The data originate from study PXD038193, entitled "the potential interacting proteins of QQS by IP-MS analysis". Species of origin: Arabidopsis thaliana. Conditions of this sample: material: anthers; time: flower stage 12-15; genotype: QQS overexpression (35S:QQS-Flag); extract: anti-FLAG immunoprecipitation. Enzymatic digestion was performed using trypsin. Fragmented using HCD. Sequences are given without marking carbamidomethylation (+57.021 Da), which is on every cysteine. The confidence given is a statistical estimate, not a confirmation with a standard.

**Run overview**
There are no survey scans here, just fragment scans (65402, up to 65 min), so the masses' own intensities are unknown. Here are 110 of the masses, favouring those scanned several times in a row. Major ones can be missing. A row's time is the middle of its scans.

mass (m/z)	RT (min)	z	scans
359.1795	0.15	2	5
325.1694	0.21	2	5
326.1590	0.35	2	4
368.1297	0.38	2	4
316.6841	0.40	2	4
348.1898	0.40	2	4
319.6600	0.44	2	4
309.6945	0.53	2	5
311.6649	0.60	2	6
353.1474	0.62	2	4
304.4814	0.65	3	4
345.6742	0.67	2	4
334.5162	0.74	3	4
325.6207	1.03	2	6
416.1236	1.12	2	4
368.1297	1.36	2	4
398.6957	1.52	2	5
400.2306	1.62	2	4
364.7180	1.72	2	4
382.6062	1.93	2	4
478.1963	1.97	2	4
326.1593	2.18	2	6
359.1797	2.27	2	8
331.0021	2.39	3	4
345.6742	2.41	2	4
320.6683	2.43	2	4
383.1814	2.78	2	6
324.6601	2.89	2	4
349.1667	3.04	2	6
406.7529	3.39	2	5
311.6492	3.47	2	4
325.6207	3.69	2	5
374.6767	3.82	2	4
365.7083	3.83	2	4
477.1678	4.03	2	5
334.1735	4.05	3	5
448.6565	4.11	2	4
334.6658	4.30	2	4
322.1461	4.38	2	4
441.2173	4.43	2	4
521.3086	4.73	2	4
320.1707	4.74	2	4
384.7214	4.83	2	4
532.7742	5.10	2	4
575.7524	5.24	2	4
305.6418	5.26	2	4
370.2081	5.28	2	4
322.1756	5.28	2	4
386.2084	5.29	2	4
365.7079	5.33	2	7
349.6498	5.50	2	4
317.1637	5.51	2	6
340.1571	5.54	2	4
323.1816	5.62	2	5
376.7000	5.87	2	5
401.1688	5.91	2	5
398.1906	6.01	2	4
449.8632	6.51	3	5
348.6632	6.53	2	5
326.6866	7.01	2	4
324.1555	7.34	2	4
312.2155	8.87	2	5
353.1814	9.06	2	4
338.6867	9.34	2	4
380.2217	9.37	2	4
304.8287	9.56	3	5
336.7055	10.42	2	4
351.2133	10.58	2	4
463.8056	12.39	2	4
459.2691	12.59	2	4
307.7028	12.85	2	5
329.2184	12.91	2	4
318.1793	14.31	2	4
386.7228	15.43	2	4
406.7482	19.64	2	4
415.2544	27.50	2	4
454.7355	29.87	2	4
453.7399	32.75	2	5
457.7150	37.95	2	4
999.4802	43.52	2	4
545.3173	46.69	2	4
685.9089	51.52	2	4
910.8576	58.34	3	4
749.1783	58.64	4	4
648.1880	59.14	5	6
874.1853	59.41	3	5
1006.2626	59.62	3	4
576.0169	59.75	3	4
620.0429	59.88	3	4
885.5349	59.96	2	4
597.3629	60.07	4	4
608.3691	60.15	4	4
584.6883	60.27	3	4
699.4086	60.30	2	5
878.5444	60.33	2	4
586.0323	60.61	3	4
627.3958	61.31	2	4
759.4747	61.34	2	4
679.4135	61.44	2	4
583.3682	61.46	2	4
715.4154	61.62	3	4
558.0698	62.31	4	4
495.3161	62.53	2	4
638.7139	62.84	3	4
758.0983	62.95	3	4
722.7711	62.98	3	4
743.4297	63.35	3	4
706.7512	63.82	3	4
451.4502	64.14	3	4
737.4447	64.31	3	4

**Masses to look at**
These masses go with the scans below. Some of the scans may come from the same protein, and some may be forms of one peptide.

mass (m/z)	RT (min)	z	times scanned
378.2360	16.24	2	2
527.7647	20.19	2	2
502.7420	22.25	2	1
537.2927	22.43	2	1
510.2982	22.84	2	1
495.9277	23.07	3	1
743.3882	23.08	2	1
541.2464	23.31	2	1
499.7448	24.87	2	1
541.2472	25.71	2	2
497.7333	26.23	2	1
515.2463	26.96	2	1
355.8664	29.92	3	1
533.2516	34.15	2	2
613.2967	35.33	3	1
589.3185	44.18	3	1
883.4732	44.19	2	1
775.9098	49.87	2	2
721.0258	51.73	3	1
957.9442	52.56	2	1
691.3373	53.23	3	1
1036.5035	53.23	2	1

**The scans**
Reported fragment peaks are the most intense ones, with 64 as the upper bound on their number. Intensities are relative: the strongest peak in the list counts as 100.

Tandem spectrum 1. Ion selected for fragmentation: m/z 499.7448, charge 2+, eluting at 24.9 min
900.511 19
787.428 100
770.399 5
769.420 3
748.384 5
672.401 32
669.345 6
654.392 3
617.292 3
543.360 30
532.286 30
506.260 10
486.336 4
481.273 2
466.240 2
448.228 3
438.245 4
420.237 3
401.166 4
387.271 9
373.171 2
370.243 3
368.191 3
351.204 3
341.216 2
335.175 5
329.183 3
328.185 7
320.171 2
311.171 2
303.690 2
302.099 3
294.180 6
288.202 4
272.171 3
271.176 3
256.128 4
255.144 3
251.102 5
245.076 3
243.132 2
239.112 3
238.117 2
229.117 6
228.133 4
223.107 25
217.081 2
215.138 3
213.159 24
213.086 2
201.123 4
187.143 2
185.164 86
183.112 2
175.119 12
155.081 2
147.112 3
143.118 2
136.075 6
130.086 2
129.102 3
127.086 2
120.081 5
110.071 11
Interpretation: SYIEPDFK - fairly confident, 90%
Matched peaks:
147.112,y(1)
294.180,y(2)
506.260,y(4)
748.384,y(6)
251.102,b(2)
129.102,y(1)-H2O
130.086,y(1)-NH3
617.292,y(5)-H2O
223.107,a(2)
120.081,Imm-F
136.075,Imm-Y

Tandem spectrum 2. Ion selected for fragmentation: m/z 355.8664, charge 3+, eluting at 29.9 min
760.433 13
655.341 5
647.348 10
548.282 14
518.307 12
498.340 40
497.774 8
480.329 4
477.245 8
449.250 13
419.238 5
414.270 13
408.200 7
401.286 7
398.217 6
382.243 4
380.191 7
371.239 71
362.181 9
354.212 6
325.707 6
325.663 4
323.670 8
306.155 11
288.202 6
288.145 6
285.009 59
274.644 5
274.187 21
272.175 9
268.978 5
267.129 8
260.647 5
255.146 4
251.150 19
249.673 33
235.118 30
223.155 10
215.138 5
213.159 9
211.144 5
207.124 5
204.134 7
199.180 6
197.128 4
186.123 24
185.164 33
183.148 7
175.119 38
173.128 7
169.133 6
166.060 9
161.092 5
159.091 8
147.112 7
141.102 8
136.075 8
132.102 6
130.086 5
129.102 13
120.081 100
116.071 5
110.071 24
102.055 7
Interpretation: APHIEFPVR - confident, 99%
Matched peaks:
175.119,y(1)
274.187,y(2)
371.239,y(3)
186.123,y(3)++
518.307,y(4)
647.348,y(5)
760.433,y(6)
449.250,y(7)++
497.774,y(8)++
306.155,b(3)
419.238,b(4)
548.282,b(5)
274.644,b(5)++
354.212,y(3)-NH3
288.145,b(3)-H2O
141.102,a(2)
169.133,PV-CO internal
197.128,PV internal
207.124,PH-CO internal
223.155,HI-CO internal
235.118,PH internal
251.150,HI internal
362.181,HIE-H2O internal
380.191,HIE internal
477.245,PHIE internal
102.055,Imm-E
110.071,Imm-H
120.081,Imm-F

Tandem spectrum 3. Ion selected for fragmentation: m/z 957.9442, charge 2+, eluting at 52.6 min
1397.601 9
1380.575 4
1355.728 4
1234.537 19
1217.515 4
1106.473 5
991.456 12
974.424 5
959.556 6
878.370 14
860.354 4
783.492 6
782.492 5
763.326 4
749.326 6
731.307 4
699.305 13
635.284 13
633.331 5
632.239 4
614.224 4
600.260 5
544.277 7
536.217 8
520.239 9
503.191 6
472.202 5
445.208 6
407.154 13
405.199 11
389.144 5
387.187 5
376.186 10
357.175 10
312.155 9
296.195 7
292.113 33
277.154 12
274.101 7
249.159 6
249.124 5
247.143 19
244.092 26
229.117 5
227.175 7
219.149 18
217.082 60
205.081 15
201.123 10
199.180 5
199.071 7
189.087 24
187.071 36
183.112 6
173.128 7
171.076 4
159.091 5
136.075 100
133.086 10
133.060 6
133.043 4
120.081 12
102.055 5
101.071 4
Interpretation: FVECVNEIDQYLLSEG - confident, 99%
Matched peaks:
205.081,y(2)
292.113,y(3)
405.199,y(4)
247.143,b(2)
376.186,b(3)
536.217,b(4)
635.284,b(5)
749.326,b(6)
878.370,b(7)
991.456,b(8)
1106.473,b(9)
1234.537,b(10)
1397.601,b(11)
187.071,y(2)-H2O
274.101,y(3)-H2O
387.187,y(4)-H2O
860.354,b(7)-H2O
974.424,b(8)-NH3
1217.515,b(10)-NH3
1380.575,b(11)-NH3
219.149,a(2)
173.128,LS-CO internal
183.112,LS-H2O internal
189.087,SE-CO internal
199.071,SE-H2O internal
199.180,LL-CO internal
201.123,LS internal
217.082,SE internal
227.175,LL internal
229.117,VE internal
244.092,NE internal
249.159,YL-CO internal
277.154,YL internal
357.175,NEI internal
407.154,DQY internal
472.202,NEID internal
503.191,ECVN internal
520.239,IDQY internal
101.071,Imm-Q
102.055,Imm-E
120.081,Imm-F
133.043,Imm-C(cam)
136.075,Imm-Y

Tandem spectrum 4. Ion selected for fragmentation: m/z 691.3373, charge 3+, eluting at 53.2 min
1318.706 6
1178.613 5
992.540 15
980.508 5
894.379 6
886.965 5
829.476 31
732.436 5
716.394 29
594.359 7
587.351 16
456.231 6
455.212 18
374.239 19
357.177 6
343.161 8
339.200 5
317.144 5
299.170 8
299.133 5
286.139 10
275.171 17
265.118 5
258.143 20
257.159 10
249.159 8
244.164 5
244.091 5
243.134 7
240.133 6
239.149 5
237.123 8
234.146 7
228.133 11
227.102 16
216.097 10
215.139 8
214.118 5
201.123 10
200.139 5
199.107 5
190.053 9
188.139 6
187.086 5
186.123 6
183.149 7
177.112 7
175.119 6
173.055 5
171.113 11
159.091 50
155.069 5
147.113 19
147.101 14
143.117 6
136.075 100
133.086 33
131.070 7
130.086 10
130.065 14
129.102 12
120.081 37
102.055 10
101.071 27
Interpretation: DGLSQTYEWYLENVVQK - confident, 99%
Matched peaks:
147.113,y(1)
275.171,y(2)
374.239,y(3)
587.351,y(5)
716.394,y(6)
829.476,y(7)
992.540,y(8)
1178.613,y(9)
173.055,b(2)
286.139,b(3)
894.379,b(8)
129.102,y(1)-H2O
130.086,y(1)-NH3
257.159,y(2)-H2O
258.143,a(3)
143.117,GL-CO internal
171.113,GL internal
186.123,NV-CO internal
200.139,VQ-CO internal
201.123,LS internal
214.118,NV internal
215.139,LE-CO internal
216.097,SQ internal
228.133,VQ internal
237.123,TY-CO internal
243.134,LE internal
244.091,EN internal
265.118,TY internal
299.133,SQT-H2O internal
317.144,SQT internal
343.161,ENV internal
357.177,LEN internal
101.071,Imm-Q
102.055,Imm-E
136.075,Imm-Y
159.091,Imm-W

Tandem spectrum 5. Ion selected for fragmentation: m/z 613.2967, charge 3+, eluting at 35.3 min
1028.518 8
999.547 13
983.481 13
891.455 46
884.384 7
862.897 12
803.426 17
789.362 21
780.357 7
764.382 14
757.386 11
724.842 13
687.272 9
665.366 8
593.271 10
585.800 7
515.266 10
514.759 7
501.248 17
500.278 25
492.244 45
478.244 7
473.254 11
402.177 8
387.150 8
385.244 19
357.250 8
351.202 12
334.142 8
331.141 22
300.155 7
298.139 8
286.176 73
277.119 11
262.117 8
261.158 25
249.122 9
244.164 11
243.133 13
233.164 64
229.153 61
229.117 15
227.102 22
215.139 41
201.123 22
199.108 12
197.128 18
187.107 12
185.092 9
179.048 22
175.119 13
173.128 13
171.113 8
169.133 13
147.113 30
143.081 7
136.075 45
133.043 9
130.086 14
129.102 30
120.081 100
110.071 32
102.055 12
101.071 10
Interpretation: IFEYDAAHPEGSGIGFK - confident, 99%
Matched peaks:
147.113,y(1)
351.202,y(3)
665.366,y(7)
891.455,y(9)
1028.518,y(10)
514.759,y(10)++
585.800,y(12)++
724.842,y(14)++
789.362,y(15)++
862.897,y(16)++
261.158,b(2)
129.102,y(1)-H2O
130.086,y(1)-NH3
780.357,y(15)-H2O++
233.164,a(2)
102.055,Imm-E
110.071,Imm-H
120.081,Imm-F
136.075,Imm-Y

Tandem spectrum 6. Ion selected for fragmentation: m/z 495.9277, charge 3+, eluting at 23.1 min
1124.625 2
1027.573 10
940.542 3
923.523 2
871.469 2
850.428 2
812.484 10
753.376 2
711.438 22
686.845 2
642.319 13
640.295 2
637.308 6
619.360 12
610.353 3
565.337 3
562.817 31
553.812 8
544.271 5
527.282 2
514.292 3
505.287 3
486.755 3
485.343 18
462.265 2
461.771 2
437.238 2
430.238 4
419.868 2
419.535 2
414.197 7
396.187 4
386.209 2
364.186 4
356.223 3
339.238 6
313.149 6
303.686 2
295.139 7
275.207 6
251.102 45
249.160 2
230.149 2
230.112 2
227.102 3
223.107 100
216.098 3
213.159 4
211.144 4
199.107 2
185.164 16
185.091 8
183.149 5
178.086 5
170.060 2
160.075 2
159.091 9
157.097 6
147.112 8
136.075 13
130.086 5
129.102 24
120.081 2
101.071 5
Interpretation: LVWDTTKPDGTPR - fairly confident, 90%
Matched peaks:
430.238,y(4)
642.319,y(6)
871.469,y(8)
486.755,y(9)++
544.271,y(10)++
637.308,y(11)++
686.845,y(12)++
213.159,b(2)
313.149,y(6)-NH3++
753.376,y(7)-NH3
185.164,a(2)
159.091,Imm-W
Likely co-fragmented peptide: SYLPSQTPEPLKK (3+, m/z 496.61): y(1) 147.112, b(2) 251.102, y(2) 275.207, b(3) 364.186, y(4) 485.343, y(6) 711.438, y(7) 812.484, y(8) 940.542, y(9) 1027.573, y(10) 1124.625

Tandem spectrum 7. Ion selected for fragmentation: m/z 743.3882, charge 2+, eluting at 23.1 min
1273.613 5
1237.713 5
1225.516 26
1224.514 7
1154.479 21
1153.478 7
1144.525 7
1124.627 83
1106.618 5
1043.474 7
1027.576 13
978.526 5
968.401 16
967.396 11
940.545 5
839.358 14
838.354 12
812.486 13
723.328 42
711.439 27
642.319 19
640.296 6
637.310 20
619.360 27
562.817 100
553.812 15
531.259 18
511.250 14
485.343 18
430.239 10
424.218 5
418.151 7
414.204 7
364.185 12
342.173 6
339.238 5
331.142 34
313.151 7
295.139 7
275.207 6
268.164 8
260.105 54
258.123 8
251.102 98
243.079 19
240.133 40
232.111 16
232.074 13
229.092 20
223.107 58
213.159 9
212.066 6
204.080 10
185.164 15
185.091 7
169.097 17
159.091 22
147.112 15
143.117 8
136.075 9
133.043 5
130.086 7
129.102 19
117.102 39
Same neutral mass as scan 6, in a different charge state and at about the same time. The peaks in common include that scan's b(2), y(4), y(6) and y(11)++.
Interpretation: LVWDTTKPDGTPR - fairly confident, 90%
Matched peaks:
430.239,y(4)
642.319,y(6)
1273.613,y(11)
637.310,y(11)++
213.159,b(2)
313.151,y(6)-NH3++
185.164,a(2)
159.091,Imm-W
Likely co-fragmented peptide: VCAWEDPDSNYK (2+, m/z 742.31): y(1) 147.112, b(2) 260.105, b(3) 331.142, y(3) 424.218, y(4) 511.250, y(6) 723.328, y(7) 838.354, y(8) 967.396, y(9) 1153.478, y(10) 1224.514

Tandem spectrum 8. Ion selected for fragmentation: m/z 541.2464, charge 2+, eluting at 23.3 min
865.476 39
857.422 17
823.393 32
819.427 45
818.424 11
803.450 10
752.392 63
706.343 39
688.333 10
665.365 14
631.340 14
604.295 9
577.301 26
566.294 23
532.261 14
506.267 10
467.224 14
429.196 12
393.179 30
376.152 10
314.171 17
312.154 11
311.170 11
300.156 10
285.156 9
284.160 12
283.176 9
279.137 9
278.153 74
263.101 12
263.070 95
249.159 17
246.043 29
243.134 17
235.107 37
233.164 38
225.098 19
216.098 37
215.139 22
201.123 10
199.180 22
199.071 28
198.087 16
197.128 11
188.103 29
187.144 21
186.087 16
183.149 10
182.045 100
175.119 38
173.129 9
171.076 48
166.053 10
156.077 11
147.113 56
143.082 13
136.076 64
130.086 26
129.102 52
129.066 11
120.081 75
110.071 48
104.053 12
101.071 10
Interpretation: DM(ox)IEAIDMK - confident, 99%
Matched peaks:
147.113,y(1)
278.153,y(2)
393.179,y(3)
506.267,y(4)
577.301,y(5)
706.343,y(6)
819.427,y(7)
263.070,b(2)
376.152,b(3)
129.102,y(1)-H2O
130.086,y(1)-NH3
688.333,y(6)-H2O
199.071,b(2)-CH4SO
312.154,b(3)-CH4SO
300.156,AID internal
314.171,IEA internal
429.196,EAID internal
104.053,Imm-M

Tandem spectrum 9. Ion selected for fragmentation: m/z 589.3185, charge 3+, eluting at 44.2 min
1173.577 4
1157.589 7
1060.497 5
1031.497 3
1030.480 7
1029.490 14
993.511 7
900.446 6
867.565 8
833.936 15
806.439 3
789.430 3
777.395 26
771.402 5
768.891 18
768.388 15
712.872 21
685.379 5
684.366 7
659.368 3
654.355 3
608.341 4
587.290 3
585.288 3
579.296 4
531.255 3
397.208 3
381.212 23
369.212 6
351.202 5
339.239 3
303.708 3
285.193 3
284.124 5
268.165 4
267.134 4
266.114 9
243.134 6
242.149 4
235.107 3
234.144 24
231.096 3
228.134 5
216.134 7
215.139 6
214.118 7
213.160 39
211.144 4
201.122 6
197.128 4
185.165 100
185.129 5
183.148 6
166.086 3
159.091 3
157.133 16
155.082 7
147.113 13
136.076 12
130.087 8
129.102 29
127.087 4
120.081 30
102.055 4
Interpretation: VLEGPLKEEYNIFSK - confident, 99%
Matched peaks:
147.113,y(1)
234.144,y(2)
381.212,y(3)
608.341,y(5)
771.402,y(6)
900.446,y(7)
1029.490,y(8)
1157.589,y(9)
579.296,y(9)++
684.366,y(11)++
712.872,y(12)++
777.395,y(13)++
833.936,y(14)++
213.160,b(2)
129.102,y(1)-H2O
130.087,y(1)-NH3
216.134,y(2)-H2O
768.388,y(13)-H2O++
185.165,a(2)
127.087,GP-CO internal
155.082,GP internal
183.148,PL-CO internal
211.144,PL internal
215.139,LE-CO internal
228.134,NI internal
235.107,FS internal
243.134,LE internal
266.114,EGP-H2O internal
268.165,GPL internal
284.124,EGP internal
339.239,PLK internal
397.208,LEGP internal
102.055,Imm-E
120.081,Imm-F
136.076,Imm-Y
768.891,y(13)-H2O++ M+1

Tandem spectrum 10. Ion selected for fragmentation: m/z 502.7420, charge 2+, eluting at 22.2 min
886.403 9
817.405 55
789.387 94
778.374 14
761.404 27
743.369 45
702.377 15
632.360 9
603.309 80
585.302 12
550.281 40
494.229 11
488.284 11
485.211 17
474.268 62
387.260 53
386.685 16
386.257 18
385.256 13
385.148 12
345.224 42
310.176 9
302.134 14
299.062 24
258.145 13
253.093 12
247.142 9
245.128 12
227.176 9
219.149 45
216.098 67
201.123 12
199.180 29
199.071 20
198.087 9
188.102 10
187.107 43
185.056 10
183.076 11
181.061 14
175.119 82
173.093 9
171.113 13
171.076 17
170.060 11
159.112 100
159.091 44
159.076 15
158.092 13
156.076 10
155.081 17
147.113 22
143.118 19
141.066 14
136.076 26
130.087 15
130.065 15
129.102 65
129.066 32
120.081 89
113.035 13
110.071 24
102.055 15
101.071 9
Interpretation: TNWEEGLR - confident, 99%
Matched peaks:
175.119,y(1)
345.224,y(3)
474.268,y(4)
603.309,y(5)
789.387,y(6)
216.098,b(2)
158.092,y(1)-NH3
585.302,y(5)-H2O
386.685,y(6)-NH3++
886.403,y(7)-NH3
198.087,b(2)-H2O
199.071,b(2)-NH3
385.148,b(3)-NH3
188.102,a(2)
494.229,precursor-NH3++
102.055,Imm-E
159.091,Imm-W

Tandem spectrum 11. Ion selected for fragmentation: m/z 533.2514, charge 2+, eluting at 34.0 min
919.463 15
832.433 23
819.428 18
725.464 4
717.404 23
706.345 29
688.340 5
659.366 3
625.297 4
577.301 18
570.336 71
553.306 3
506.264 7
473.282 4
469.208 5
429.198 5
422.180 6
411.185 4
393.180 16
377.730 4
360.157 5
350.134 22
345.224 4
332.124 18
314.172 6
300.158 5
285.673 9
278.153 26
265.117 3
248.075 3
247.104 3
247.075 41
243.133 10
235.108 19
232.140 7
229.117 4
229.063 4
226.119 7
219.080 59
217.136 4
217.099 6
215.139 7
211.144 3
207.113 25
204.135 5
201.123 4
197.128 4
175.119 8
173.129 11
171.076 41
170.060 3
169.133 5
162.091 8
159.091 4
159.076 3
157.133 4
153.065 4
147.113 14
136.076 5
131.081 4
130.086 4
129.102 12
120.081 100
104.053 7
Compared with scan 8, this peptide measures about 15.99 Da lighter. The peaks in common include that scan's y(1), y(2), y(3), y(4), y(5), y(6) and y(7). Shifted by that mass: that scan's b(2) to 247.075, b(3) to 360.157.
Interpretation: DMIEAIDMK - confident, 99%
Matched peaks:
147.113,y(1)
278.153,y(2)
393.180,y(3)
506.264,y(4)
577.301,y(5)
706.345,y(6)
819.428,y(7)
247.075,b(2)
360.157,b(3)
129.102,y(1)-H2O
130.086,y(1)-NH3
229.063,b(2)-H2O
219.080,a(2)
300.158,AID internal
314.172,IEA internal
429.198,EAID internal
104.053,Imm-M
Likely co-fragmented peptide: FSDFPQLGR (2+, m/z 533.77): y(1) 175.119, y(2) 232.140, b(2) 235.108, y(3) 345.224, b(3) 350.134, y(4) 473.282, y(5) 570.336, y(6) 717.404, y(7) 832.433, y(8) 919.463

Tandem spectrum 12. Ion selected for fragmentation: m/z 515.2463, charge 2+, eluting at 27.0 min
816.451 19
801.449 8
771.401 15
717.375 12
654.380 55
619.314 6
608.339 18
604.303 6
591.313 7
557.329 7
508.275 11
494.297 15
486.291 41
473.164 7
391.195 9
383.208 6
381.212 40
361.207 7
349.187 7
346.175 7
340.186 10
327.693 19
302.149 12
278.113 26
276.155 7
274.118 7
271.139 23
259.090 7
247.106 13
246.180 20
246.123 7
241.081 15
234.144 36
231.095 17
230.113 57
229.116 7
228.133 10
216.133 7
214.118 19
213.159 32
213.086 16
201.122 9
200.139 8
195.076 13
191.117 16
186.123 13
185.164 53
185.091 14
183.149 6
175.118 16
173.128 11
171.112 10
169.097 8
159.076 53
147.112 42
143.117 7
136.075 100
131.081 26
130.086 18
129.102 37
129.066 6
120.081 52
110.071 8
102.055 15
Relative to scan 9, the neutral mass is about 736.46 Da lighter. Recurring here: scan 9's y(1), y(2), y(3), y(5) and y(6).
Interpretation: EEYNIFSK - confident, 99%
Matched peaks:
147.112,y(1)
234.144,y(2)
381.212,y(3)
494.297,y(4)
608.339,y(5)
771.401,y(6)
259.090,b(2)
129.102,y(1)-H2O
130.086,y(1)-NH3
216.133,y(2)-H2O
591.313,y(5)-NH3
241.081,b(2)-H2O
102.055,a(1)
231.095,a(2)
391.195,YNI internal
120.081,Imm-F
136.075,Imm-Y

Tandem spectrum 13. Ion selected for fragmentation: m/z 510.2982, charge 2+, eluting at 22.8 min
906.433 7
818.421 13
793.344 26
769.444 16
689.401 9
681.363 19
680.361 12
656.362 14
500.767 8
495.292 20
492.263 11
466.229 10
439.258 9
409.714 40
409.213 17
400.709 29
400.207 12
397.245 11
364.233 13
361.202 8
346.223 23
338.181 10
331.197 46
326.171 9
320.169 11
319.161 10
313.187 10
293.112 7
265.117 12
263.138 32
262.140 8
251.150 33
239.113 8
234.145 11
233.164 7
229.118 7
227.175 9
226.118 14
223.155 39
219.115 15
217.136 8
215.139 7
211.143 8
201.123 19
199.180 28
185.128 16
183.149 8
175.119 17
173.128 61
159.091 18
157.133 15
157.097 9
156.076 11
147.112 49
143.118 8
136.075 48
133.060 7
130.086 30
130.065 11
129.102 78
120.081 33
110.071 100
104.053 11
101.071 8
Interpretation: HILPLDPSK - confident, 99%
Matched peaks:
147.112,y(1)
234.145,y(2)
331.197,y(3)
656.362,y(6)
769.444,y(7)
251.150,b(2)
364.233,b(3)
689.401,b(6)
129.102,y(1)-H2O
130.086,y(1)-NH3
313.187,y(3)-H2O
320.169,y(6)-NH3++
346.223,b(3)-H2O
223.155,a(2)
326.171,PLD internal
110.071,Imm-H

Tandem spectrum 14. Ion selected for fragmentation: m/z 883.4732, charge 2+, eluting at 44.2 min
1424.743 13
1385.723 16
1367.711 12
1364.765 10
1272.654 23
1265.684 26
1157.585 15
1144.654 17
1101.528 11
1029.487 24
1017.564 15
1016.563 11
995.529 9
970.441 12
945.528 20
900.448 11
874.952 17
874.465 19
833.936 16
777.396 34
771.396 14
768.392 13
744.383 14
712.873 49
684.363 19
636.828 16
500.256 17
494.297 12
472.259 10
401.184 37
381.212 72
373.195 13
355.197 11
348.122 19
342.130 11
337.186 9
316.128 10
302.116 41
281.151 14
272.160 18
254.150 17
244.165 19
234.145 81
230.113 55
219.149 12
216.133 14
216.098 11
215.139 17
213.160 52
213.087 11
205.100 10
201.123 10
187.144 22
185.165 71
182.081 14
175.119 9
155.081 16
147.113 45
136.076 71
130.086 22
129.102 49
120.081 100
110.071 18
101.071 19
Same neutral mass as scan 9, at another charge and at about the same time. Recurring here: that scan's y(6), y(7), y(8), y(9), y(11)++, y(12)++, y(13)++ and y(14)++.
Interpretation: VLEGPLKEEYNIFSK - confident, 99%
Matched peaks:
147.113,y(1)
234.145,y(2)
381.212,y(3)
494.297,y(4)
771.396,y(6)
900.448,y(7)
1029.487,y(8)
1157.585,y(9)
1367.711,y(11)
684.363,y(11)++
1424.743,y(12)
712.873,y(12)++
777.396,y(13)++
833.936,y(14)++
213.160,b(2)
995.529,b(9)
1272.654,b(11)
636.828,b(11)++
1385.723,b(12)
129.102,y(1)-H2O
130.086,y(1)-NH3
216.133,y(2)-H2O
768.392,y(13)-H2O++
185.165,a(2)
874.465,precursor-H2O++
874.952,precursor-NH3++
155.081,GP internal
120.081,Imm-F
136.076,Imm-Y

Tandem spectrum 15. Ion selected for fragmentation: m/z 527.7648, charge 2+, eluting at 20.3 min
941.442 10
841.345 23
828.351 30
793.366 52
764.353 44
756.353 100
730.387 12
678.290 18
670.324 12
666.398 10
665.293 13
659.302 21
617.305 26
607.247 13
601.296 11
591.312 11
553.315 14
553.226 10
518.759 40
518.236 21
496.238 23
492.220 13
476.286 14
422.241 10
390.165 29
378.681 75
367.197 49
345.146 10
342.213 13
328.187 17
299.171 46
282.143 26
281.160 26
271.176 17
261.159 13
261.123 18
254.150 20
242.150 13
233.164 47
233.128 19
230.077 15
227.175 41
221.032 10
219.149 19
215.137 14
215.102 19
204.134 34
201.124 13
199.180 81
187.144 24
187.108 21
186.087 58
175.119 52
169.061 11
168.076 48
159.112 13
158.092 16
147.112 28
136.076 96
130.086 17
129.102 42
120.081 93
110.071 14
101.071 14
Interpretation: QGIPYEYGK - confident, 99%
Matched peaks:
147.112,y(1)
204.134,y(2)
367.197,y(3)
496.238,y(4)
659.302,y(5)
756.353,y(6)
378.681,y(6)++
186.087,b(2)
299.171,b(3)
129.102,y(1)-H2O
130.086,y(1)-NH3
187.108,y(2)-NH3
168.076,b(2)-H2O
169.061,b(2)-NH3
281.160,b(3)-H2O
282.143,b(3)-NH3
670.324,b(6)-H2O
101.071,a(1)
158.092,a(2)
271.176,a(3)
518.759,precursor-H2O++
233.128,PY-CO internal
261.123,PY internal
390.165,PYE internal
553.226,PYEY internal
136.076,Imm-Y

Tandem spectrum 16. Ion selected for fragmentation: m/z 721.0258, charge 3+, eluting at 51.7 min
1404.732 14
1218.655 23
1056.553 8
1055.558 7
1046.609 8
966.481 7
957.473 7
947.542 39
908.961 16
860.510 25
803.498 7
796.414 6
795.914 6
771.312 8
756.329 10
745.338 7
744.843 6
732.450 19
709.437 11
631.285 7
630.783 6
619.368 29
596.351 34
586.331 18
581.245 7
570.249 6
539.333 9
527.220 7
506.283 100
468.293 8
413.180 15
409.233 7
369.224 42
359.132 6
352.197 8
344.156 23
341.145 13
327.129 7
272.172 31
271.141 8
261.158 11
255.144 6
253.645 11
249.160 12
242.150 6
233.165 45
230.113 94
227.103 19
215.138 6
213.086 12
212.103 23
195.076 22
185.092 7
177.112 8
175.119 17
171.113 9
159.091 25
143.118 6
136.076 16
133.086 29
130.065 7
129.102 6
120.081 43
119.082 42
Interpretation: TENPEWWGDVSGALLPHPR - fairly confident, 90%
Matched peaks:
175.119,y(1)
272.172,y(2)
409.233,y(3)
506.283,y(4)
253.645,y(4)++
619.368,y(5)
732.450,y(6)
860.510,y(8)
947.542,y(9)
1046.609,y(10)
1218.655,y(12)
1404.732,y(13)
795.914,y(14)++
908.961,y(16)++
255.144,y(2)-NH3
957.473,y(17)-NH3++
213.086,b(2)-H2O
327.129,b(3)-H2O
242.150,GAL internal
341.145,ENP internal
359.132,WGD internal
413.180,PEW internal
771.312,PEWWGD internal
159.091,Imm-W
796.414,y(14)++ M+1

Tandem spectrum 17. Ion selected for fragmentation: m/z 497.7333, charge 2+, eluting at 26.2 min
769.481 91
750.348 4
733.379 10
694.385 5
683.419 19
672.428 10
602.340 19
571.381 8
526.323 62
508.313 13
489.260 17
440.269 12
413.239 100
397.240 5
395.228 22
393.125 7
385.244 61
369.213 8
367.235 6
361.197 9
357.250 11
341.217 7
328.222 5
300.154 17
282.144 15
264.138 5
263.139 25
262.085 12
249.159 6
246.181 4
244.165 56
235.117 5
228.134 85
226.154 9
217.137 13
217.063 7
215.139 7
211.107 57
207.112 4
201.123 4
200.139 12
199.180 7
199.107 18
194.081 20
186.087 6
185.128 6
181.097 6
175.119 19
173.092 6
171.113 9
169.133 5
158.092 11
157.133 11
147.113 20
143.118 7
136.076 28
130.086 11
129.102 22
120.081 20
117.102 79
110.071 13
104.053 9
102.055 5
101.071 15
Interpretation: M(ox)NMIQWR - fairly confident, 90%
Matched peaks:
175.119,y(1)
361.197,y(2)
489.260,y(3)
602.340,y(4)
733.379,y(5)
262.085,b(2)
393.125,b(3)
158.092,y(1)-NH3
101.071,Imm-Q
104.053,Imm-M

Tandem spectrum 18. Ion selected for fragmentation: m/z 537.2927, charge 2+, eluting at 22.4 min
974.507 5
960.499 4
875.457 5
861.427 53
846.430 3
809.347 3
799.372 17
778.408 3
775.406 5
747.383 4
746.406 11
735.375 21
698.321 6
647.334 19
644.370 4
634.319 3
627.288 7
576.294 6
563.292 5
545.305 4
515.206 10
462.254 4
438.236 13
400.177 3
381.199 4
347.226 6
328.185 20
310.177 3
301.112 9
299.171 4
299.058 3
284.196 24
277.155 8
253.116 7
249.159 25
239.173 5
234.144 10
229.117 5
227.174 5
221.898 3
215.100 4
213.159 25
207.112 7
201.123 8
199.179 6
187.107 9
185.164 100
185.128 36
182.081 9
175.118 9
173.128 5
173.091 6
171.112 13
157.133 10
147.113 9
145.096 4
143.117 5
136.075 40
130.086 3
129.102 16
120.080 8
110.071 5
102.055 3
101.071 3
Interpretation: VIDVANDISK - fairly confident, 90%
Matched peaks:
147.113,y(1)
234.144,y(2)
347.226,y(3)
462.254,y(4)
576.294,y(5)
647.334,y(6)
746.406,y(7)
861.427,y(8)
974.507,y(9)
213.159,b(2)
328.185,b(3)
129.102,y(1)-H2O
130.086,y(1)-NH3
310.177,b(3)-H2O
185.164,a(2)
301.112,AND internal

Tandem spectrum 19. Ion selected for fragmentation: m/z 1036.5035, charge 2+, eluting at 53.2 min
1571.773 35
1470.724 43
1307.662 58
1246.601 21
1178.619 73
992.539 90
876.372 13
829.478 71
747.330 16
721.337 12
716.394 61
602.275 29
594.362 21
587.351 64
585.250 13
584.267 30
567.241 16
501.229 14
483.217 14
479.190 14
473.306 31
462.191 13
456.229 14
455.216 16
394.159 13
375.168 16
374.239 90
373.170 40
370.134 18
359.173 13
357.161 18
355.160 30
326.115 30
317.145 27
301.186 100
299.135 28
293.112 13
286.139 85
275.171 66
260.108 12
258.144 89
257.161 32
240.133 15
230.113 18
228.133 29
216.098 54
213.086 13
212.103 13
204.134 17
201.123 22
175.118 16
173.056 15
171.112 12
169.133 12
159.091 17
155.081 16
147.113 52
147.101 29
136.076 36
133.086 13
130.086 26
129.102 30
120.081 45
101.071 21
Same neutral mass as scan 4, at another charge and at about the same time. Recurring here: scan 4's y(1), y(2), y(3), y(5), y(6), y(7), y(8) and y(9).
Interpretation: DGLSQTYEWYLENVVQK - confident, 99%
Matched peaks:
147.113,y(1)
275.171,y(2)
374.239,y(3)
473.306,y(4)
587.351,y(5)
716.394,y(6)
829.478,y(7)
992.539,y(8)
1178.619,y(9)
1307.662,y(10)
1470.724,y(11)
1571.773,y(12)
173.056,b(2)
286.139,b(3)
373.170,b(4)
501.229,b(5)
602.275,b(6)
129.102,y(1)-H2O
130.086,y(1)-NH3
257.161,y(2)-H2O
355.160,b(4)-H2O
483.217,b(5)-H2O
584.267,b(6)-H2O
585.250,b(6)-NH3
747.330,b(7)-H2O
876.372,b(8)-H2O
258.144,a(3)
171.112,GL internal
201.123,LS internal
212.103,QT-H2O internal
216.098,SQ internal
228.133,VQ internal
230.113,QT internal
293.112,YE internal
299.135,SQT-H2O internal
317.145,SQT internal
394.159,TYE internal
479.190,YEW internal
101.071,Imm-Q
136.076,Imm-Y
159.091,Imm-W

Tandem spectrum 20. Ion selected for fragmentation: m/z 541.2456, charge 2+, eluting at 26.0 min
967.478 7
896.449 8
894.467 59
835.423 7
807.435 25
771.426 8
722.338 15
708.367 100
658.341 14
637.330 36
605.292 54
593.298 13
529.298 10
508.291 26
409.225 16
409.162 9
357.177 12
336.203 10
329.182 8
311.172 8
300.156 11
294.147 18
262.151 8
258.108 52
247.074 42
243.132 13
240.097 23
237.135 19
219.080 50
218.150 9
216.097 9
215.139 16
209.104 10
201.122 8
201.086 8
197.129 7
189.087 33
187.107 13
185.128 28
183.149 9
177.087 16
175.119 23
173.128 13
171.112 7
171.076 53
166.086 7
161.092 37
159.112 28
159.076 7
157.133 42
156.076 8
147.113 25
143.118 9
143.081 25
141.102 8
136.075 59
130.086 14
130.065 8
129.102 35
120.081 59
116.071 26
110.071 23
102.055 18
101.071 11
Relative to scan 11, the neutral mass is about 15.99 Da heavier. Recurring here: scan 11's b(2) and y(1). Moved by the same mass: scan 11's y(2) to 294.147, y(5) to 593.298, y(6) to 722.338, y(7) to 835.423.
Interpretation: DMIEAIDM(ox)K - fairly confident, 90%
Matched peaks:
147.113,y(1)
294.147,y(2)
593.298,y(5)
722.338,y(6)
835.423,y(7)
247.074,b(2)
129.102,y(1)-H2O
130.086,y(1)-NH3
529.298,y(5)-CH4SO
658.341,y(6)-CH4SO
771.426,y(7)-CH4SO
219.080,a(2)
102.055,Imm-E

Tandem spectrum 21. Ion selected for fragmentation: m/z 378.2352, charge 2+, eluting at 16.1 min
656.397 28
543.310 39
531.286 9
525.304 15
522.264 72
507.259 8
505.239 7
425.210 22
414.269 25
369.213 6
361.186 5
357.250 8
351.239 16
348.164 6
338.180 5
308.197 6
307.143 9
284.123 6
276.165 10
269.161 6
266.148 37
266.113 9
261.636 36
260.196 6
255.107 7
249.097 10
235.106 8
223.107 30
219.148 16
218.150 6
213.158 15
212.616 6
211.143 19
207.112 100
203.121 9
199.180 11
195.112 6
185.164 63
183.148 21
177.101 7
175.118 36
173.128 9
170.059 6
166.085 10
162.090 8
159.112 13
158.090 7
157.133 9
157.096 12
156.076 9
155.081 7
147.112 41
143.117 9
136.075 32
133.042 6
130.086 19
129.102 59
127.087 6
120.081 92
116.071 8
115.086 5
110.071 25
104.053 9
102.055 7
Relative to scan 14, the neutral mass is about 1010.48 Da lighter. The peaks in common include that scan's b(2) and y(1). Shifted by that mass: scan 14's y(12) to 414.269 (y(4) here).
Interpretation: VLEGPLK - confident, 98%
Matched peaks:
147.112,y(1)
260.196,y(2)
357.250,y(3)
414.269,y(4)
543.310,y(5)
656.397,y(6)
213.158,b(2)
129.102,y(1)-H2O
130.086,y(1)-NH3
525.304,y(5)-H2O
185.164,a(2)
266.113,EGP-H2O internal
284.123,EGP internal
102.055,Imm-E

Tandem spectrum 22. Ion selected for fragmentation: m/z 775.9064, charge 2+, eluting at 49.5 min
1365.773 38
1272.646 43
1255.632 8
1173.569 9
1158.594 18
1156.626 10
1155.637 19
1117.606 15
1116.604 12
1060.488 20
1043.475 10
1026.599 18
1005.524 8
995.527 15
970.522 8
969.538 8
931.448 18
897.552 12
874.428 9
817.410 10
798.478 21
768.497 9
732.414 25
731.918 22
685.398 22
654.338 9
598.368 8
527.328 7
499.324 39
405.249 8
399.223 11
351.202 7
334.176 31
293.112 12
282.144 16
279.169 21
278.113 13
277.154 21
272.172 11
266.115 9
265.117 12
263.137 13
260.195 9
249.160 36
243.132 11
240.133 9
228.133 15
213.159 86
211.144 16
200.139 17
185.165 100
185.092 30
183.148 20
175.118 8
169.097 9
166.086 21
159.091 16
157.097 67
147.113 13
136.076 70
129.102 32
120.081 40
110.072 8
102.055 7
Relative to scan 14, the neutral mass is about 215.13 Da lighter. Shared peaks include that scan's b(2), b(9) and b(11). Shifted by that mass: scan 14's y(4) to 279.169 (y(2) here).
Interpretation: VLEGPLKEEYNIF - confident, 99%
Matched peaks:
166.086,y(1)
279.169,y(2)
213.159,b(2)
399.223,b(4)
995.527,b(9)
1158.594,b(10)
1272.646,b(11)
1255.632,b(11)-NH3
185.165,a(2)
102.055,Imm-E
120.081,Imm-F
136.076,Imm-Y

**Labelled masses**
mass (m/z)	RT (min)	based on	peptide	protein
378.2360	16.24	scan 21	VLEGPLK	MLP168 (or a close relative)
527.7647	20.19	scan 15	QGIPYEYGK	RHM3
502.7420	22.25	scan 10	TNWEEGLR	RHM3
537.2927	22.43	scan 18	VIDVANDISK	RHM3
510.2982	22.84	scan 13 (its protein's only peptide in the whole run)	HILPLDPSK	SWIB complex BAF60b domain-containing protein (Q93YR5) (rests on one peptide)
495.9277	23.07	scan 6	LVWDTTKPDGTPR	GER2
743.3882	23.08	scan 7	LVWDTTKPDGTPR	GER2
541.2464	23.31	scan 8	DM(ox)IEAIDMK	MLP168
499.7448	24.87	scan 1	SYIEPDFK	RHM3
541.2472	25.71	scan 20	DMIEAIDM(ox)K	MLP168
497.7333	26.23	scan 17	M(ox)NMIQWR	MLP168
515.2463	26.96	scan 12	EEYNIFSK	MLP168
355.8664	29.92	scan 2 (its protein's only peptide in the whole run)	APHIEFPVR	TMN11 (rests on one peptide)
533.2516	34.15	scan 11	DMIEAIDMK	MLP168
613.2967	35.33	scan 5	IFEYDAAHPEGSGIGFK	RHM3
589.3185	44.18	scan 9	VLEGPLKEEYNIFSK	MLP168
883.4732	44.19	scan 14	VLEGPLKEEYNIFSK	MLP168
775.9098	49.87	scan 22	VLEGPLKEEYNIF	MLP168
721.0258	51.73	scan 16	TENPEWWGDVSGALLPHPR	RHM3
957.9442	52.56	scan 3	FVECVNEIDQYLLSEG	MLP168
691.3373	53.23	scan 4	DGLSQTYEWYLENVVQK	GER2
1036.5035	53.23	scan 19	DGLSQTYEWYLENVVQK	GER2

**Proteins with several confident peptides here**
- Scans 1, 5, 10, 15, 16 and 18: 6 peptides of Trifunctional UDP-glucose 4,6-dehydratase/UDP-4-keto-6-deoxy-D-glucose 3,5-epimerase/UDP-4-keto-L-rhamnose-reductase RHM3 (RHM3, Q9LH76). These scans cover residues 258-267, 306-313, 320-338, 402-410, 483-499 and 605-612 of its 664 residues.
- Scans 3, 8, 9, 11, 12, 14, 17, 20, 21 and 22: 7 peptides of MLP-like protein 168 (MLP168, Q9C7I3). These scans cover residues 68-98 and 136-151 of its 151 residues. 1 of the peptides could also come from a close relative.
- Scans 4, 6, 7 and 19: 2 peptides of Putative GDP-L-fucose synthase 2 (GER2, Q9LMU0). These scans cover residues 277-289 and 310-326 of its 328 residues.